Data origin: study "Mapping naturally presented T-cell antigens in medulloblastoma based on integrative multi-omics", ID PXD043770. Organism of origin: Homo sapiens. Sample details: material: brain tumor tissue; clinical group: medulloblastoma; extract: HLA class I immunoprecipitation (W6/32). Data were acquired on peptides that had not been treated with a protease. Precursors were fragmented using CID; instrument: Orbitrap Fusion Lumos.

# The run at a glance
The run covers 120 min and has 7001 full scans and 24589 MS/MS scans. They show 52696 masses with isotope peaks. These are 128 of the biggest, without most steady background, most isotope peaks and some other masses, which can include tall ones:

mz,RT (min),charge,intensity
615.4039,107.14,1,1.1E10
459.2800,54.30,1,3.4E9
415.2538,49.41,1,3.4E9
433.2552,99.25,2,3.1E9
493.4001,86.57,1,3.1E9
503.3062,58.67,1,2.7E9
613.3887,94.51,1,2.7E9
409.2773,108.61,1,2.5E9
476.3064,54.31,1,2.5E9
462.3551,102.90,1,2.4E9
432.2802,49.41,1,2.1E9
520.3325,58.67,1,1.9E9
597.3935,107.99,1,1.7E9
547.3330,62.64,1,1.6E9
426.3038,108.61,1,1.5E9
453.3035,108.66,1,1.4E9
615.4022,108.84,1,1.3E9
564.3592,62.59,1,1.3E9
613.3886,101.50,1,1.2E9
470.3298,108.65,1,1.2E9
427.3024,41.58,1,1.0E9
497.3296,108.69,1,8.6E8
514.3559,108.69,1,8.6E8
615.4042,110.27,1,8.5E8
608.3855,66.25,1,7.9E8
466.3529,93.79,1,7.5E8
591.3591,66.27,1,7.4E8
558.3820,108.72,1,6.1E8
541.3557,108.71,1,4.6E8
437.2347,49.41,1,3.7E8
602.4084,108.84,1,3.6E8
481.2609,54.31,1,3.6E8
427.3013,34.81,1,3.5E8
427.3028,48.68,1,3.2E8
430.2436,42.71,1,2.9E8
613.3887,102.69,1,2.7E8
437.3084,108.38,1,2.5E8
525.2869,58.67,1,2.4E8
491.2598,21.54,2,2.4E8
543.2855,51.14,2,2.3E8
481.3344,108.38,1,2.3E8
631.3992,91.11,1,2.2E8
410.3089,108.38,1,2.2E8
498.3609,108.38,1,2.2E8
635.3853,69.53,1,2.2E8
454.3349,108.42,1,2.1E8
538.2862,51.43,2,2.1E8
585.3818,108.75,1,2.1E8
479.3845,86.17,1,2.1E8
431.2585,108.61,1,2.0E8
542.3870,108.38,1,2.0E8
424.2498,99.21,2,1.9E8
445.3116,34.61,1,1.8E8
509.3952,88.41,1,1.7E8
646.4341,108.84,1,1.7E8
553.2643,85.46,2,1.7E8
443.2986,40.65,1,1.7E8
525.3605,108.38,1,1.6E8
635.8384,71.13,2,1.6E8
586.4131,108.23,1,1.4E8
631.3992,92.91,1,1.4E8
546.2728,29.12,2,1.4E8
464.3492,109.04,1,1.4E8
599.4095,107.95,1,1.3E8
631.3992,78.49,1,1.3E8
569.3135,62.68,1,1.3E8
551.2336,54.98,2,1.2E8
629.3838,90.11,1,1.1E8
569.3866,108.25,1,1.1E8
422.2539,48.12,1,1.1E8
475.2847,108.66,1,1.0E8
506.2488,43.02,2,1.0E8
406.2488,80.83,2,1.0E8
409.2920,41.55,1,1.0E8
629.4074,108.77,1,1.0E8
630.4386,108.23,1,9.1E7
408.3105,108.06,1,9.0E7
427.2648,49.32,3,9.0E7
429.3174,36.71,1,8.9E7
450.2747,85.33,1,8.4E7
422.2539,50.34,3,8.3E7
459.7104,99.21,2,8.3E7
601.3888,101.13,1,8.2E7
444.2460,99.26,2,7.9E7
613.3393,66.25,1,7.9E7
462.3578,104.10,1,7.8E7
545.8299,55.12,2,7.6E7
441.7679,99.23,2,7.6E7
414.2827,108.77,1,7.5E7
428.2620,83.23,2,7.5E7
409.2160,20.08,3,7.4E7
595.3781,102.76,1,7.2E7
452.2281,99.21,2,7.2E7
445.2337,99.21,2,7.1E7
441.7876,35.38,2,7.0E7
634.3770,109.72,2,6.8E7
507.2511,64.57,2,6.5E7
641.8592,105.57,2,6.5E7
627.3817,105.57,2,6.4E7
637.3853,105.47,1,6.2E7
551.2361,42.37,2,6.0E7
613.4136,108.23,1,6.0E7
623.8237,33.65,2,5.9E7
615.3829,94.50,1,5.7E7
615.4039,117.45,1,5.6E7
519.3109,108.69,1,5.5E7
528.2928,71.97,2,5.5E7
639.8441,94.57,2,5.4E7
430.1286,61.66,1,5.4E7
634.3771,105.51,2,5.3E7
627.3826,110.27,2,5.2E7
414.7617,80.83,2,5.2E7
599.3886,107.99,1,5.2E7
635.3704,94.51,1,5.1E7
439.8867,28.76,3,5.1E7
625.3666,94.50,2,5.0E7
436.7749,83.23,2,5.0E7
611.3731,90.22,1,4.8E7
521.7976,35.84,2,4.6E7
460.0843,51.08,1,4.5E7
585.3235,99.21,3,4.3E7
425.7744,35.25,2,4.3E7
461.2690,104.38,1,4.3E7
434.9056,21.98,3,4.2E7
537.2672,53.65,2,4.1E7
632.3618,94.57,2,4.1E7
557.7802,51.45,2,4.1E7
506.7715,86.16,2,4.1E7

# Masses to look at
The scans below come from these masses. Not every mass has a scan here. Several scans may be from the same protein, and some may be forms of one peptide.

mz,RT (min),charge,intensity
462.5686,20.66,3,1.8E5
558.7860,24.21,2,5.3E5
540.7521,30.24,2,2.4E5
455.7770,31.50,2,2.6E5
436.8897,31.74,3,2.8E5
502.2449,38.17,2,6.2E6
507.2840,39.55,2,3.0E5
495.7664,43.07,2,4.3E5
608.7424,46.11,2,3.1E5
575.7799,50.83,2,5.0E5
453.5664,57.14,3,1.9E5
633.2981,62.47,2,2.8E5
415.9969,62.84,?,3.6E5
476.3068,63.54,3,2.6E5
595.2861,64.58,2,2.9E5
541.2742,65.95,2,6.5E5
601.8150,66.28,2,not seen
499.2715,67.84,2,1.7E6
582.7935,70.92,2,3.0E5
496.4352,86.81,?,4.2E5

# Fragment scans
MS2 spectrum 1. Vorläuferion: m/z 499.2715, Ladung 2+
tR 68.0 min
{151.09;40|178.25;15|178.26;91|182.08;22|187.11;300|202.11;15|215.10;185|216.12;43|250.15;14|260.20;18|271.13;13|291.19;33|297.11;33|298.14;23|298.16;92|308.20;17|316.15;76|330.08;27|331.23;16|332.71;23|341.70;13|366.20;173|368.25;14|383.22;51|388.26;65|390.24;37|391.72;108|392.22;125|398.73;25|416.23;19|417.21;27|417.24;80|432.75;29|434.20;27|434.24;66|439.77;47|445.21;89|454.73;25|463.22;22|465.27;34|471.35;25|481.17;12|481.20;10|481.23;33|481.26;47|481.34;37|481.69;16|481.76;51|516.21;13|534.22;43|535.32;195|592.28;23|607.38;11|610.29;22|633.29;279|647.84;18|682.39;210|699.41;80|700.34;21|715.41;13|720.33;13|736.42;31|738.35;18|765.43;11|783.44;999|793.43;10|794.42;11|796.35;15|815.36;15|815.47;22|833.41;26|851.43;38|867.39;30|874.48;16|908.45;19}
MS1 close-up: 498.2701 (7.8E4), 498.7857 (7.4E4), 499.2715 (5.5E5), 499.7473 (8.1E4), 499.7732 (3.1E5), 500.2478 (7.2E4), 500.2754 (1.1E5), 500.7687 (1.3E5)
Assigned peaks: 187.11 a2, 215.10 b2, 260.20 y2, 298.14 b3-H2O, 316.15 b3, 331.23 y3, 341.70 y6++, 383.22 y7-H2O++, 388.26 y4, 392.22 y7++, 432.75 y8-H2O++, 445.21 b4-H2O, 463.22 b4, 535.32 y5, 592.28 b5-H2O, 610.29 b5, 682.39 y6, 720.33 b7-H2O, 738.35 b7, 765.43 y7-H2O, 783.44 y7, 833.41 b8-H2O, 851.43 b8
Possible peptides:
- DVTFFGALK: confident
Protein: Tumor necrosis factor ligand superfamily member 13B (TNFSF13B, Q9Y275)

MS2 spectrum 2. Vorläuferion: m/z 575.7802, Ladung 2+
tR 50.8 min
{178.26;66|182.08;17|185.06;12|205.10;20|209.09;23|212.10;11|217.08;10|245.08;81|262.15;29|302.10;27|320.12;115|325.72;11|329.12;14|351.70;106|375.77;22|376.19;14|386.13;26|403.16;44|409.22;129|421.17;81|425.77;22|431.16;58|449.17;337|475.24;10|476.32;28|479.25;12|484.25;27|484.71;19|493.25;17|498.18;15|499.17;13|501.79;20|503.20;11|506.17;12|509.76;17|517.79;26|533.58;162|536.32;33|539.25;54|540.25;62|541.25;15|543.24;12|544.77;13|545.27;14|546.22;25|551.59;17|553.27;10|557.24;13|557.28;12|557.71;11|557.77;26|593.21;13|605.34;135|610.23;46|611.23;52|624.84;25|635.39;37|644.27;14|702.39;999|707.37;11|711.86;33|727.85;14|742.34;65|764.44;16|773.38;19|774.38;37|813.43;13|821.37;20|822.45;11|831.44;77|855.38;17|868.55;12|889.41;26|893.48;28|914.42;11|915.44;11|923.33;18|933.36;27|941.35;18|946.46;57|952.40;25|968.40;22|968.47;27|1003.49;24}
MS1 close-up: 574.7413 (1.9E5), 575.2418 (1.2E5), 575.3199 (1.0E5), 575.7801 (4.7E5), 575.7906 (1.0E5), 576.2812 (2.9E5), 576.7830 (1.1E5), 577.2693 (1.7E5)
Assigned peaks: 205.10 b2, 217.08 int(DE-CO), 245.08 int(DE), 262.15 y2, 302.10 int(GDE), 320.12 b3, 351.70 y6++, 409.22 y3, 421.17 a4, 431.16 b4-H2O, 449.17 b4, 493.25 y9-H2O++, 546.22 b5, 605.34 y5, 702.39 y6, 742.34 b7, 813.43 y7-H2O, 831.44 y7, 889.41 b8, 946.46 y8, 1003.49 y9
Possible peptides:
- FGDEPPVFSR: confident
Protein: Tumor susceptibility gene 101 protein (TSG101, Q99816)

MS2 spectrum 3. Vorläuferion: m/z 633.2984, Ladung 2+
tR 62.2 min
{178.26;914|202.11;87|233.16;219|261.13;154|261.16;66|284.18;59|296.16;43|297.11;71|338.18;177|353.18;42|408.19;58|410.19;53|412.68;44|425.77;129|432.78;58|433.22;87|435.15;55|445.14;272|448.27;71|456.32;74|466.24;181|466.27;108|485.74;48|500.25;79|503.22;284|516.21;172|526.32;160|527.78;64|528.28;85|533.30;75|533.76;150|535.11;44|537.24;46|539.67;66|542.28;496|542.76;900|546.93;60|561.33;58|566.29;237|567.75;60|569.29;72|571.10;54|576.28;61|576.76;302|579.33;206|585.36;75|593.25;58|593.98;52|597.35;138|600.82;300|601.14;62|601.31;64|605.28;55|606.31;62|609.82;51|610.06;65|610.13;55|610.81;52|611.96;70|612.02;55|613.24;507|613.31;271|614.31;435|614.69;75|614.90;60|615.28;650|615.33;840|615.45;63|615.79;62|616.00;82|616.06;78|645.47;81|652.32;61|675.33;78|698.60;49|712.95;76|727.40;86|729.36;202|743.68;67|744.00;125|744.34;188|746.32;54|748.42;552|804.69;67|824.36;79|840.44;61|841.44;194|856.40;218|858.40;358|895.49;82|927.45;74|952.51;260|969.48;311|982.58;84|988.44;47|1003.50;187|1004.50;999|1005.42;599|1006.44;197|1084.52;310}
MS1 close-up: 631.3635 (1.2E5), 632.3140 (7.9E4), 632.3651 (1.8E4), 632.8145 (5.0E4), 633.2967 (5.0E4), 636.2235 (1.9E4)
Assigned peaks: 233.16 a2, 261.16 b2, 297.11 y2, 408.19 b3, 410.19 y3, 503.22 y7++, 537.24 b4, 542.76 b8++, 566.29 y4, 567.75 y8-H2O++, 576.76 y8++, 729.36 y5, 856.40 b6, 858.40 y6, 969.48 b7, 1084.52 b8
Possible peptides:
- IFM(ox)EYRLDY: confident
Protein: Integrin alpha-V (ITGAV, P06756)
Likely co-fragmented peptide: IM(ox)YNLFQRY, 2+, precursor 632.31. Ions: 261.13 b2, 338.18 y2, 466.24 y3, 613.31 y4, 840.44 y6, 1003.50 y7

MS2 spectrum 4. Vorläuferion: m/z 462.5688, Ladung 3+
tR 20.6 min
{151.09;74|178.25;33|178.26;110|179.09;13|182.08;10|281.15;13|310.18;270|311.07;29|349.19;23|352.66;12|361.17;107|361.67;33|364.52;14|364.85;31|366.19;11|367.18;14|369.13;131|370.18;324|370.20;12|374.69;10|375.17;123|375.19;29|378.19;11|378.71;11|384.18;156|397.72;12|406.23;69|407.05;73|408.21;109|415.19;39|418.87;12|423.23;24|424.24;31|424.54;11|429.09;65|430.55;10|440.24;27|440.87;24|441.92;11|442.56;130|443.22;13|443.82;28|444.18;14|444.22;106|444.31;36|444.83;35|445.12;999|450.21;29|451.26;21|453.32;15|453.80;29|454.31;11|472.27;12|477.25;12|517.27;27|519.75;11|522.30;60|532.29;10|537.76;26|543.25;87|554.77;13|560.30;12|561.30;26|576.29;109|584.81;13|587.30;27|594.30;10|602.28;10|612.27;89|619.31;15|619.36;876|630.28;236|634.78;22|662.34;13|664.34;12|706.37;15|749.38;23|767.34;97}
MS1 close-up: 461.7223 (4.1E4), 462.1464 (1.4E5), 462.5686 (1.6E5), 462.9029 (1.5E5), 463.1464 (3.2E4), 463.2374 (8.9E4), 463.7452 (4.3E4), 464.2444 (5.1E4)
Assigned peaks: 182.08 y1, 310.18 y5++, 375.17 b6-H2O++, 378.71 y6++, 384.18 b6++, 415.19 b3, 450.21 int(QSHP), 451.26 y3, 477.25 y8-H2O++, 522.30 y4, 537.76 b9-NH3++, 543.25 b4, 594.30 b10-NH3++, 612.27 b5-H2O, 619.36 y5, 630.28 b5, 767.34 b6
Possible peptides:
- REEQSHPARLY: confident
Protein: GATOR1 complex protein NPRL2 (NPRL2, Q8WTW4)

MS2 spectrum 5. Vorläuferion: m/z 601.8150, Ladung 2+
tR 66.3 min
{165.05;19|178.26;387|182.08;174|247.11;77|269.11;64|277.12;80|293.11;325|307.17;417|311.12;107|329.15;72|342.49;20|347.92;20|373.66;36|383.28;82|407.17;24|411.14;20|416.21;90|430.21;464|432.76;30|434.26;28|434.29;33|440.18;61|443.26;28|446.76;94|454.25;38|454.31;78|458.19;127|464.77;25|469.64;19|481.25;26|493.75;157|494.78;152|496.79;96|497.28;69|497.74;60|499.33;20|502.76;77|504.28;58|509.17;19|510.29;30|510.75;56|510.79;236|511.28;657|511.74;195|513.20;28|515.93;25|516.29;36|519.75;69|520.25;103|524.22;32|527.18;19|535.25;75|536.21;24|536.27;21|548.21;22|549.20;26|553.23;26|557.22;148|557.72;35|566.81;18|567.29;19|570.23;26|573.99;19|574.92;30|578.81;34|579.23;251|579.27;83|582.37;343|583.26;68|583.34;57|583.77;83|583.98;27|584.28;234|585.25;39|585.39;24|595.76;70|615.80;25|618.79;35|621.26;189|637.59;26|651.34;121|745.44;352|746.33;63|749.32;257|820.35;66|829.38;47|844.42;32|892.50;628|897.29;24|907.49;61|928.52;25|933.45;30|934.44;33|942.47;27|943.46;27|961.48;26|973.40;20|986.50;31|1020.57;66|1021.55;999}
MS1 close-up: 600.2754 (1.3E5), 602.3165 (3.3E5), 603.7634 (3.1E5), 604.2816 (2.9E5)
Assigned peaks: 182.08 y1, 277.12 int(FE), 293.11 y2-H2O, 311.12 y2, 383.28 b3, 440.18 y3-H2O, 446.76 b7++, 454.31 b4, 458.19 y3, 502.76 b8-NH3++, 511.28 b8++, 582.37 b5, 621.26 y4, 745.44 b6, 749.32 y5, 820.35 y6, 892.50 b7, 1021.55 b8
Possible peptides:
- RLLAQYFEY: confident
Protein: Clavesin-2 (CLVS2, Q5SYC1)

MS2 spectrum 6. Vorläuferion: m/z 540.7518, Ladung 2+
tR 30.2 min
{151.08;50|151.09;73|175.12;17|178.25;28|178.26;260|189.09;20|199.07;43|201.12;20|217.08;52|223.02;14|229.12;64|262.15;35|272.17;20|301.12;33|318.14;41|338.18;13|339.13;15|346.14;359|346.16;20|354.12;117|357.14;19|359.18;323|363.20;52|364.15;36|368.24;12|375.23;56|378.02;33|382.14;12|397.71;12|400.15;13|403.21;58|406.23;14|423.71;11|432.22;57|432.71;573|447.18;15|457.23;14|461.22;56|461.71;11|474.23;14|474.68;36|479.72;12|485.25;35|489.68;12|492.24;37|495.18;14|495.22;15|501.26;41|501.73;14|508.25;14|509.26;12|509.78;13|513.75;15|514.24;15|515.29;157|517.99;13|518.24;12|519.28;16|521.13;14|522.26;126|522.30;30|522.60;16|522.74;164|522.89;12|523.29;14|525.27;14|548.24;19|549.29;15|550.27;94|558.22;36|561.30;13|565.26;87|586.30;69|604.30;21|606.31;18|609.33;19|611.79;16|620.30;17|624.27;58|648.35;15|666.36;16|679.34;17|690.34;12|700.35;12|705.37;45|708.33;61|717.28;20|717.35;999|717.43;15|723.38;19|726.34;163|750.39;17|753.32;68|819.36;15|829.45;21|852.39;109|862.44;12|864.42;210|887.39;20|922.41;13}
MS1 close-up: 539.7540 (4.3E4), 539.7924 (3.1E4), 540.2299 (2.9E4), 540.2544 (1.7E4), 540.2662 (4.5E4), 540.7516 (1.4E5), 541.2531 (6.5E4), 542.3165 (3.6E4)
Assigned peaks: 175.12 y1, 189.09 a2, 199.07 b2-H2O, 217.08 b2, 262.15 y2, 346.14 b3-H2O, 359.18 y6++, 363.20 y3, 364.15 b3, 423.71 y7-H2O++, 432.71 y7++, 474.23 y4-H2O, 492.24 y4, 620.30 y5, 717.35 y6, 819.36 b7, 864.42 y7
Possible peptides:
- DTFPQETSR: confident
Protein: Protein moonraker (KIAA0753, Q2KHM9)

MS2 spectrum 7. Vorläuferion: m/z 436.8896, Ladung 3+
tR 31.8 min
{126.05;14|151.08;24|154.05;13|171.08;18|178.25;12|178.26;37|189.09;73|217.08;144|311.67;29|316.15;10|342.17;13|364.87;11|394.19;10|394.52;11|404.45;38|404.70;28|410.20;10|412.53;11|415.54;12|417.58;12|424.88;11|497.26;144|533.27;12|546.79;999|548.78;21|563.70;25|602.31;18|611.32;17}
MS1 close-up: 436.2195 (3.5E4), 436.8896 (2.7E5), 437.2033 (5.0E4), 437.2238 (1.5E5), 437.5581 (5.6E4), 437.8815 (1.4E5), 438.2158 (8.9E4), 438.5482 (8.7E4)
Assigned peaks: 189.09 a2, 217.08 b2, 311.67 y4++, 316.15 b3, 364.87 y8+++, 497.26 y7++, 546.79 y8++, 602.31 y9-H2O++, 611.32 y9++
Possible peptides:
- SEVELEQRRY: fairly confident
Protein: RNA exonuclease 1 homolog (REXO1, Q8N1G1)

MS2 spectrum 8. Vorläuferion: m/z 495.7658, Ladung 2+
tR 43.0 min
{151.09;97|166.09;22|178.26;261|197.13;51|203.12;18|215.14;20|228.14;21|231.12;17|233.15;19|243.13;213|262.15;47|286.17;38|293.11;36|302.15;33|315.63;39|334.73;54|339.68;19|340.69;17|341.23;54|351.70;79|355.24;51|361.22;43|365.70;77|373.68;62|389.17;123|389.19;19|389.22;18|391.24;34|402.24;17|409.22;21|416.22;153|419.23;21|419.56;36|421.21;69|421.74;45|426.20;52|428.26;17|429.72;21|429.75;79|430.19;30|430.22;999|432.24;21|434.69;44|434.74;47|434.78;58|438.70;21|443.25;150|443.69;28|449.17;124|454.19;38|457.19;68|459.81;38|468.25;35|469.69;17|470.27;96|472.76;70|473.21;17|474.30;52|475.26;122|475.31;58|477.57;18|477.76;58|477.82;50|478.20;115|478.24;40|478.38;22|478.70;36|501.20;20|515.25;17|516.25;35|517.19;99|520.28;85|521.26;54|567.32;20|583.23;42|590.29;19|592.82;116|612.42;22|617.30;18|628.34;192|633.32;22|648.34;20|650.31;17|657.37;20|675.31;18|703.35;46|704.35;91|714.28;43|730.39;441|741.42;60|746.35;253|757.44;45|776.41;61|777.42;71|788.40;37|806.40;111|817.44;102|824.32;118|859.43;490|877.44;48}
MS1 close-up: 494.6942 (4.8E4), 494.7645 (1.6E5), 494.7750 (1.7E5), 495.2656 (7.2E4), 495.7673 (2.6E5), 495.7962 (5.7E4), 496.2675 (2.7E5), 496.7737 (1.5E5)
Assigned peaks: 243.13 y2-H2O, 341.23 b3, 365.70 b6++, 421.21 b7-H2O++, 430.22 b7++, 470.27 b4, 521.26 y4, 567.32 b5, 650.31 y5, 730.39 b6, 788.40 y6-H2O, 806.40 y6, 859.43 b7, 877.44 y7
Possible peptides:
- IAREPYEL: confident
Protein: RNA-binding protein with multiple splicing (RBPMS, Q93062)

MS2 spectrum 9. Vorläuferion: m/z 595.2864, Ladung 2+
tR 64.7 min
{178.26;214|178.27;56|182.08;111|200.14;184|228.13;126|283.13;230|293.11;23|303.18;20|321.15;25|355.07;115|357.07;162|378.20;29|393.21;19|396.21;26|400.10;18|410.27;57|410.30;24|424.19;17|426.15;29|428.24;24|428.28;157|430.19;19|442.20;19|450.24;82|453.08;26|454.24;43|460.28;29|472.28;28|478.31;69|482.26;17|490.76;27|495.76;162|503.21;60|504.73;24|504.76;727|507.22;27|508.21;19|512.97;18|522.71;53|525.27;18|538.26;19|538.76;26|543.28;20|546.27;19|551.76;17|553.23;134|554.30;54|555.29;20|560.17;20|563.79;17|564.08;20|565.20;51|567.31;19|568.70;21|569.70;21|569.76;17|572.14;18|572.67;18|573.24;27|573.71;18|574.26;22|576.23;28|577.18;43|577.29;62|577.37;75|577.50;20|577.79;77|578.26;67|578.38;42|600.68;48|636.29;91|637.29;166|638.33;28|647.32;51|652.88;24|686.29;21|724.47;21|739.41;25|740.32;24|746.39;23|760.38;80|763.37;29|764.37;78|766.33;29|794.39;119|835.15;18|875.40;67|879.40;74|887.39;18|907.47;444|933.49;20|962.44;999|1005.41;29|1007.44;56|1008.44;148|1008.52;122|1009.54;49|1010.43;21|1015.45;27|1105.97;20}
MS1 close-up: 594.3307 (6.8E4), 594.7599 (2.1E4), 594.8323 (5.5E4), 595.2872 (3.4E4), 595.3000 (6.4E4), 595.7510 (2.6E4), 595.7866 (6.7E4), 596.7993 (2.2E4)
Assigned peaks: 200.14 a2, 228.13 b2, 303.18 y2, 430.19 b4, 450.24 y3, 538.26 y8++, 573.24 int(DYFF), 576.23 b5-NH3, 740.32 b6, 760.38 y5, 875.40 y6, 887.39 b7, 962.44 y7, 1015.45 b8
Possible peptides:
- NISDYFFQR: confident
Protein: Protein MON2 homolog (MON2, Q7Z3U7)
Likely co-fragmented peptide: RM(ox)LETFLTY, 2+, precursor 595.30. Ions: 182.08 y1, 283.13 y2, 396.21 y3, 543.28 y4, 546.27 b4, 647.32 b5, 794.39 b6, 907.47 b7, 1008.52 b8

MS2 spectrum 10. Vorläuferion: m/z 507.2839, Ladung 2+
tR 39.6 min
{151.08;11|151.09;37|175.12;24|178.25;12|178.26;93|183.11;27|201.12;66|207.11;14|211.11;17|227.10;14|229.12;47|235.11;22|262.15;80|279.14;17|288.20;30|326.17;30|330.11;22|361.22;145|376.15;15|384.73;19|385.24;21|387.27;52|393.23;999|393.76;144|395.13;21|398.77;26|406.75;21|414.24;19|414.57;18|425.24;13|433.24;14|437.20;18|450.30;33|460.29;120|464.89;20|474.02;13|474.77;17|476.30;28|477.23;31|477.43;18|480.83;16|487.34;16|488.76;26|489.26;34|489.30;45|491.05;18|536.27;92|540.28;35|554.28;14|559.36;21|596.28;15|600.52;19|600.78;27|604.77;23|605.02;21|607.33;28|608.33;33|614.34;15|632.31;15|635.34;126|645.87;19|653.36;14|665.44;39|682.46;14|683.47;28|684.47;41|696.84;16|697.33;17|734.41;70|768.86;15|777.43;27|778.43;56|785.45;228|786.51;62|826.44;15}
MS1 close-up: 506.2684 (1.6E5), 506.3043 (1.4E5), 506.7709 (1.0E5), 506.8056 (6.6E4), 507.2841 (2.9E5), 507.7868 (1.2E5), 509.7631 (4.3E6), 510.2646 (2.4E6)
Assigned peaks: 175.12 y1, 201.12 a2, 211.11 b2-H2O, 227.10 int(PE), 229.12 b2, 262.15 y2, 326.17 b3, 361.22 y3, 393.23 y7++, 425.24 int(VPEV), 437.20 b4-H2O, 460.29 y4, 536.27 b5-H2O, 554.28 b5, 559.36 y5, 635.34 b6-H2O, 734.41 b7-H2O, 785.45 y7
Possible peptides:
- EVPEVVVSR: confident
Protein: TGF-beta-activated kinase 1 and MAP3K7-binding protein 2 (TAB2, Q9NYJ8)

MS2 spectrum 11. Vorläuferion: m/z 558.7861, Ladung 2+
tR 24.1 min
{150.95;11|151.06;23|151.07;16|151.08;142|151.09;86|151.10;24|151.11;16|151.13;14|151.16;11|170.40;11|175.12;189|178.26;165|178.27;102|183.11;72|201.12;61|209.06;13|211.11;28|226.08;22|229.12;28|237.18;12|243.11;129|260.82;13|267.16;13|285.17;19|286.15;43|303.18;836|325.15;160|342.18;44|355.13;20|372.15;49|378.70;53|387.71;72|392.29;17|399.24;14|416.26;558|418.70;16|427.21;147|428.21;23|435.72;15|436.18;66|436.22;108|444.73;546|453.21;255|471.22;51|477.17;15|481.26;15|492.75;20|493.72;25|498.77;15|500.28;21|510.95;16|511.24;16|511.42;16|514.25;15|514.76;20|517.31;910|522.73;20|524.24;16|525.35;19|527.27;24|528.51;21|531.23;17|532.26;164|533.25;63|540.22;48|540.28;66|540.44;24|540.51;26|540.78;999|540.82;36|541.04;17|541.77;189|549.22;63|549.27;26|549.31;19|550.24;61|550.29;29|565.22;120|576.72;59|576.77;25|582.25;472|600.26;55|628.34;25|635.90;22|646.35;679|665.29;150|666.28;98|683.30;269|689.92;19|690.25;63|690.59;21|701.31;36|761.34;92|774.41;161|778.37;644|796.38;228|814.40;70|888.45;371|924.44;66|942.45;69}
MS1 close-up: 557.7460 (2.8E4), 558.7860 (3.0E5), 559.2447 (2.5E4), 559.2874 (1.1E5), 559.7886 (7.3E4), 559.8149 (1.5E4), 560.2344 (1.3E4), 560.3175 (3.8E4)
Assigned peaks: 175.12 y1, 201.12 a2, 211.11 b2-H2O, 229.12 b2, 243.11 int(NQ), 285.17 y2-H2O, 286.15 y2-NH3, 303.18 y2, 325.15 b3-H2O, 342.18 int(VNQ), 372.15 int(NQE), 378.70 y6-H2O++, 387.71 y6++, 399.24 y3-NH3, 416.26 y3, 435.72 y7-H2O++, 436.22 y7-NH3++, 444.73 y7++, 453.21 b4-H2O, 471.22 b4, 500.28 y4-NH3, 517.31 y4, 582.25 b5-H2O, 600.26 b5, 628.34 y5-H2O, 646.35 y5, 683.30 b6-H2O, 701.31 b6, 774.41 y6, 796.38 b7-H2O, 814.40 b7, 888.45 y7, 924.44 b8-H2O, 942.45 b8
Possible peptides:
- EVNQETIQR: confident
Protein: SS18-like protein 2 (SS18L2, Q9UHA2)

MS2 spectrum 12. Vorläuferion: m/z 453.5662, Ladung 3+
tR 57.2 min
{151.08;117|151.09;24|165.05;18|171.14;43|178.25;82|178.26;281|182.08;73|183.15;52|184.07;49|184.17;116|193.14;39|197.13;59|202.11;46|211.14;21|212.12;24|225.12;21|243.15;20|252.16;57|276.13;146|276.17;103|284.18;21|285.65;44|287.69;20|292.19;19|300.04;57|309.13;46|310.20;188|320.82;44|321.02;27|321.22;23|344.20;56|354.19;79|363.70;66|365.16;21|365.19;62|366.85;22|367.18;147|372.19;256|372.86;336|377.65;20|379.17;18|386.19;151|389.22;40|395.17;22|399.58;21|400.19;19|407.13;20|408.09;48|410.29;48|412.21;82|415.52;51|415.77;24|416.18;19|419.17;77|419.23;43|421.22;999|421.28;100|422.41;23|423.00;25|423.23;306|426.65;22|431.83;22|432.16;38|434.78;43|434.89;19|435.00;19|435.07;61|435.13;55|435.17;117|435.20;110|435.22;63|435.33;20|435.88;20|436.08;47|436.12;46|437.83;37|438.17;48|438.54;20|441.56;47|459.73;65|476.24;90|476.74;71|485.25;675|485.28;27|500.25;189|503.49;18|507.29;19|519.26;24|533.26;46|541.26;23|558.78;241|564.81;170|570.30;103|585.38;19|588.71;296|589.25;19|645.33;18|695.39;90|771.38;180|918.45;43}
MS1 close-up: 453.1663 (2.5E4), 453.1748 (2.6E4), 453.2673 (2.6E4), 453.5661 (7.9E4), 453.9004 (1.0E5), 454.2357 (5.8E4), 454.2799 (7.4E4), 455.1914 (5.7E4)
Assigned peaks: 212.12 y3++, 225.12 b2-H2O, 276.13 int(FQ), 276.17 y2, 285.65 y4++, 363.70 y5++, 372.19 b3-H2O, 372.86 y8+++, 386.19 b6-H2O++, 389.22 int(LFQ), 400.19 int(QDR), 412.21 y6-H2O++, 421.22 y6++, 423.23 y3, 459.73 b7-H2O++, 476.24 y7-H2O++, 476.74 y7-NH3++, 485.25 y7++, 500.25 b4-H2O, 533.26 b8-H2O++, 558.78 y8++, 570.30 y4, 771.38 b6-H2O, 918.45 b7-H2O
Possible peptides:
- ELFQDRFFTR: confident
Protein: Clusterin (CLU, P10909)

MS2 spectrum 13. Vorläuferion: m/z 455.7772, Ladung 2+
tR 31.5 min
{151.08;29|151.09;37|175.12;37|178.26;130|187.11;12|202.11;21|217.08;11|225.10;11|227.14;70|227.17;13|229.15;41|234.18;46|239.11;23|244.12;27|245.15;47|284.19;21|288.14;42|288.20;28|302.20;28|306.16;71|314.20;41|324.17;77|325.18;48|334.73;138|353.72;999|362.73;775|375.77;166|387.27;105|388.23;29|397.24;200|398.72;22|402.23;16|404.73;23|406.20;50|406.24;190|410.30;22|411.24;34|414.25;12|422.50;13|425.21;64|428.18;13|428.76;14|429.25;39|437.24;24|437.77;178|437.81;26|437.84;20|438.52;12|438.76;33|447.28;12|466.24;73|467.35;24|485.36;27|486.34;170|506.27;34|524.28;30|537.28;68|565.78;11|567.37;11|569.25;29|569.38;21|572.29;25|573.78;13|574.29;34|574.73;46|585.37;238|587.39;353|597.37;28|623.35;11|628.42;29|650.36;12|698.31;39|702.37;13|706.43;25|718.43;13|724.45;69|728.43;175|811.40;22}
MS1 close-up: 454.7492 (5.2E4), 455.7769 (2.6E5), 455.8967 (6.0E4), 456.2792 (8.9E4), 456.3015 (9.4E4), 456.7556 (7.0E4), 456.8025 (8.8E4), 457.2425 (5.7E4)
Assigned peaks: 175.12 y1, 187.11 b2, 225.10 int(SH), 239.11 int(HT), 288.20 y2, 306.16 b3-H2O, 324.17 b3, 353.72 y6-H2O++, 362.73 y6++, 387.27 y3, 397.24 y7-H2O++, 406.24 y7++, 425.21 b4, 486.34 y4, 506.27 b5-H2O, 524.28 b5, 569.38 y5-H2O, 587.39 y5, 623.35 b6, 706.43 y6-H2O, 718.43 b7-H2O, 724.45 y6
Possible peptides:
- VSHTVVLR: confident
Protein: Translocon-associated protein subunit beta (SSR2, P43308)

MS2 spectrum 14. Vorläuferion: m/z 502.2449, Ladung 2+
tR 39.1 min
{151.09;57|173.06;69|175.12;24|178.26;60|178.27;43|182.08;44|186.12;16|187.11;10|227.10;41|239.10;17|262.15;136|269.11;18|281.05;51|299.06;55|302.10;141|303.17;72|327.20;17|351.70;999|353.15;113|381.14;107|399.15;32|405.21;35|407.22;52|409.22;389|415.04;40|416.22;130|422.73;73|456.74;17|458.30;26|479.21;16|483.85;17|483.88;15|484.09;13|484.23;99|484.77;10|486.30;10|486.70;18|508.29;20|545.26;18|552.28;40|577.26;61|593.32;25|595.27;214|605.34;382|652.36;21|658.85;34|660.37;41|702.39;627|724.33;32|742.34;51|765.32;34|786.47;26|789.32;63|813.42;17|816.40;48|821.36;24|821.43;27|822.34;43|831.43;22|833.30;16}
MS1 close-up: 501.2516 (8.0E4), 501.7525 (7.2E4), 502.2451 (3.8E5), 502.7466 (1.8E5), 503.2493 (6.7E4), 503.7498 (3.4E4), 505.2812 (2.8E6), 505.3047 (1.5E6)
Relative to scan 2, this peptide measures about 147.07 Da lighter. The peaks in common include that scan's y2, y3, y5, y6, y6++ and y7. Shifted by that mass: scan 2's b3 to 173.06 (b2 here), b4 to 302.10 (b3 here), b5 to 399.15 (b4 here), b7 to 595.27 (b6 here), b8 to 742.34 (b7 here).
Assigned peaks: 173.06 b2, 175.12 y1, 227.10 int(EP), 262.15 y2, 302.10 b3, 303.17 y5++, 351.70 y6++, 381.14 b4-H2O, 399.15 b4, 407.22 y7-H2O++, 409.22 y3, 416.22 y7++, 508.29 y4, 577.26 b6-H2O, 595.27 b6, 605.34 y5, 702.39 y6, 724.33 b7-H2O, 742.34 b7, 813.42 y7-H2O, 831.43 y7
Possible peptides:
- GDEPPVFSR: confident
Protein: Tumor susceptibility gene 101 protein (TSG101, Q99816)

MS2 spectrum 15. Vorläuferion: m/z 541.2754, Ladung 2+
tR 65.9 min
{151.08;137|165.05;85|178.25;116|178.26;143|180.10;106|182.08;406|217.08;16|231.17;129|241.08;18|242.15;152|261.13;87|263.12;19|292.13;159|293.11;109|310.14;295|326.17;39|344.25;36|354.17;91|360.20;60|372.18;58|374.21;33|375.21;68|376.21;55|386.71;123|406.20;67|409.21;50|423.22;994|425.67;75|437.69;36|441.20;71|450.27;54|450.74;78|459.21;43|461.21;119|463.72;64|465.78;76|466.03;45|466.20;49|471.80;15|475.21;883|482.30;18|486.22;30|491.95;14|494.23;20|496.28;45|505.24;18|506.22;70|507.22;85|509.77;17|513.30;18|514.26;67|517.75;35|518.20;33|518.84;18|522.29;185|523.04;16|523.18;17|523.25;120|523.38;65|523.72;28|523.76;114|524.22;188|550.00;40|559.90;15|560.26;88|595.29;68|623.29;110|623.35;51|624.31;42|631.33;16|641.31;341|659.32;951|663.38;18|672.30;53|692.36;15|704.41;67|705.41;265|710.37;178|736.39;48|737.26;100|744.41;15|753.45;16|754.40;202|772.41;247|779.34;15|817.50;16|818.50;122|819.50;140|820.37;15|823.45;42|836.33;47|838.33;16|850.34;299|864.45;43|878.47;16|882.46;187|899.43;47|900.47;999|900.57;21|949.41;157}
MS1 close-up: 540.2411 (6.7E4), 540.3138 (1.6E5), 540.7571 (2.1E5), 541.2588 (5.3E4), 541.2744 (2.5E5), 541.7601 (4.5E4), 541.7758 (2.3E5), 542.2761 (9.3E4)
Assigned peaks: 182.08 y1, 241.08 b2-H2O, 242.15 int(LQ), 292.13 y2-H2O, 293.11 y2-NH3, 310.14 y2, 354.17 b3-H2O, 372.18 b3, 406.20 y3-NH3, 423.22 y3, 441.20 b4-H2O, 459.21 b4, 522.29 y4, 560.26 b5, 623.35 y5, 631.33 a6, 641.31 b6-H2O, 659.32 b6, 692.36 y6-H2O, 710.37 y6, 744.41 a7, 754.40 b7-H2O, 772.41 b7, 823.45 y7, 882.46 b8-H2O, 900.47 b8
Possible peptides:
- EEISTVLQY: confident
Protein: Nuclear pore complex protein Nup205 (NUP205, Q92621)

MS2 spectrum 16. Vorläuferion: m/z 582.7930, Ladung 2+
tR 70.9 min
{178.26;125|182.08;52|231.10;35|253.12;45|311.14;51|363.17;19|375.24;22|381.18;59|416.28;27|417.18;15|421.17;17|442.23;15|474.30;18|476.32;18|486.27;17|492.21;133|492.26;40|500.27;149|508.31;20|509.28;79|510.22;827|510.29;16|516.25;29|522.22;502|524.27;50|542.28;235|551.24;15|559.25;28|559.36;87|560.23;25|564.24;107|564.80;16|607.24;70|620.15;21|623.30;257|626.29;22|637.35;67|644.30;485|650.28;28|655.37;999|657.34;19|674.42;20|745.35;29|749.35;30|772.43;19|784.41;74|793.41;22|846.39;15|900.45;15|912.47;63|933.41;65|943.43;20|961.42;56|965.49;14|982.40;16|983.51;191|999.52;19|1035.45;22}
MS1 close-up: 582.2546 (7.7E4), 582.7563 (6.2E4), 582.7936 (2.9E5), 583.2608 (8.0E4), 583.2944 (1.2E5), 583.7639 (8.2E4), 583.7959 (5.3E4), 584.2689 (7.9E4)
Assigned peaks: 182.08 y1, 231.10 a2, 253.12 y2, 363.17 y3-H2O, 381.18 y3, 442.23 int(IEQA), 492.21 y4-H2O, 510.22 y4, 524.27 b5-H2O, 542.28 b5, 623.30 y5, 637.35 b6-H2O, 655.37 b6, 784.41 b7, 793.41 y7, 912.47 b8, 965.49 b9-H2O, 983.51 b9
Possible peptides:
- EELGLIEQAY: confident
Protein: Pre-mRNA-processing-splicing factor 8 (PRPF8, Q6P2Q9)

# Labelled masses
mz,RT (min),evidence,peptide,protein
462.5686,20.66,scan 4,REEQSHPARLY,NPRL2
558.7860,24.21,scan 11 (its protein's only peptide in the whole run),EVNQETIQR,SS18L2 (rests on one peptide)
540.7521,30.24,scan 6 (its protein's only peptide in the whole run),DTFPQETSR,KIAA0753 (rests on one peptide)
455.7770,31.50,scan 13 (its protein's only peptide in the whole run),VSHTVVLR,SSR2 (rests on one peptide)
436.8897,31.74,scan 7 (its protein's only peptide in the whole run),SEVELEQRRY,REXO1 (rests on one peptide)
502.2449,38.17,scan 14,GDEPPVFSR,TSG101
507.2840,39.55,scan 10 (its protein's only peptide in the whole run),EVPEVVVSR,TAB2 (rests on one peptide)
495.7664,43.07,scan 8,IAREPYEL,RBPMS
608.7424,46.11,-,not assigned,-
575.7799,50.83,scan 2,FGDEPPVFSR,TSG101
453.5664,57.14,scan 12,ELFQDRFFTR,CLU
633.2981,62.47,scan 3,IFM(ox)EYRLDY,ITGAV
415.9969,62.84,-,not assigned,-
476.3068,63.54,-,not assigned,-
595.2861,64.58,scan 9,NISDYFFQR,MON2
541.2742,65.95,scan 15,EEISTVLQY,NUP205
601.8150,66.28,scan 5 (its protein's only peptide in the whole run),RLLAQYFEY,CLVS2 (rests on one peptide)
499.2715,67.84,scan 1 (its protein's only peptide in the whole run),DVTFFGALK,TNFSF13B (rests on one peptide)
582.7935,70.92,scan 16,EELGLIEQAY,PRPF8
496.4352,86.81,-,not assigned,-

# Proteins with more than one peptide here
- Scans 2 and 14: 2 peptides of Tumor susceptibility gene 101 protein (TSG101, Q99816). These scans cover residues 135-144 of its 390 residues.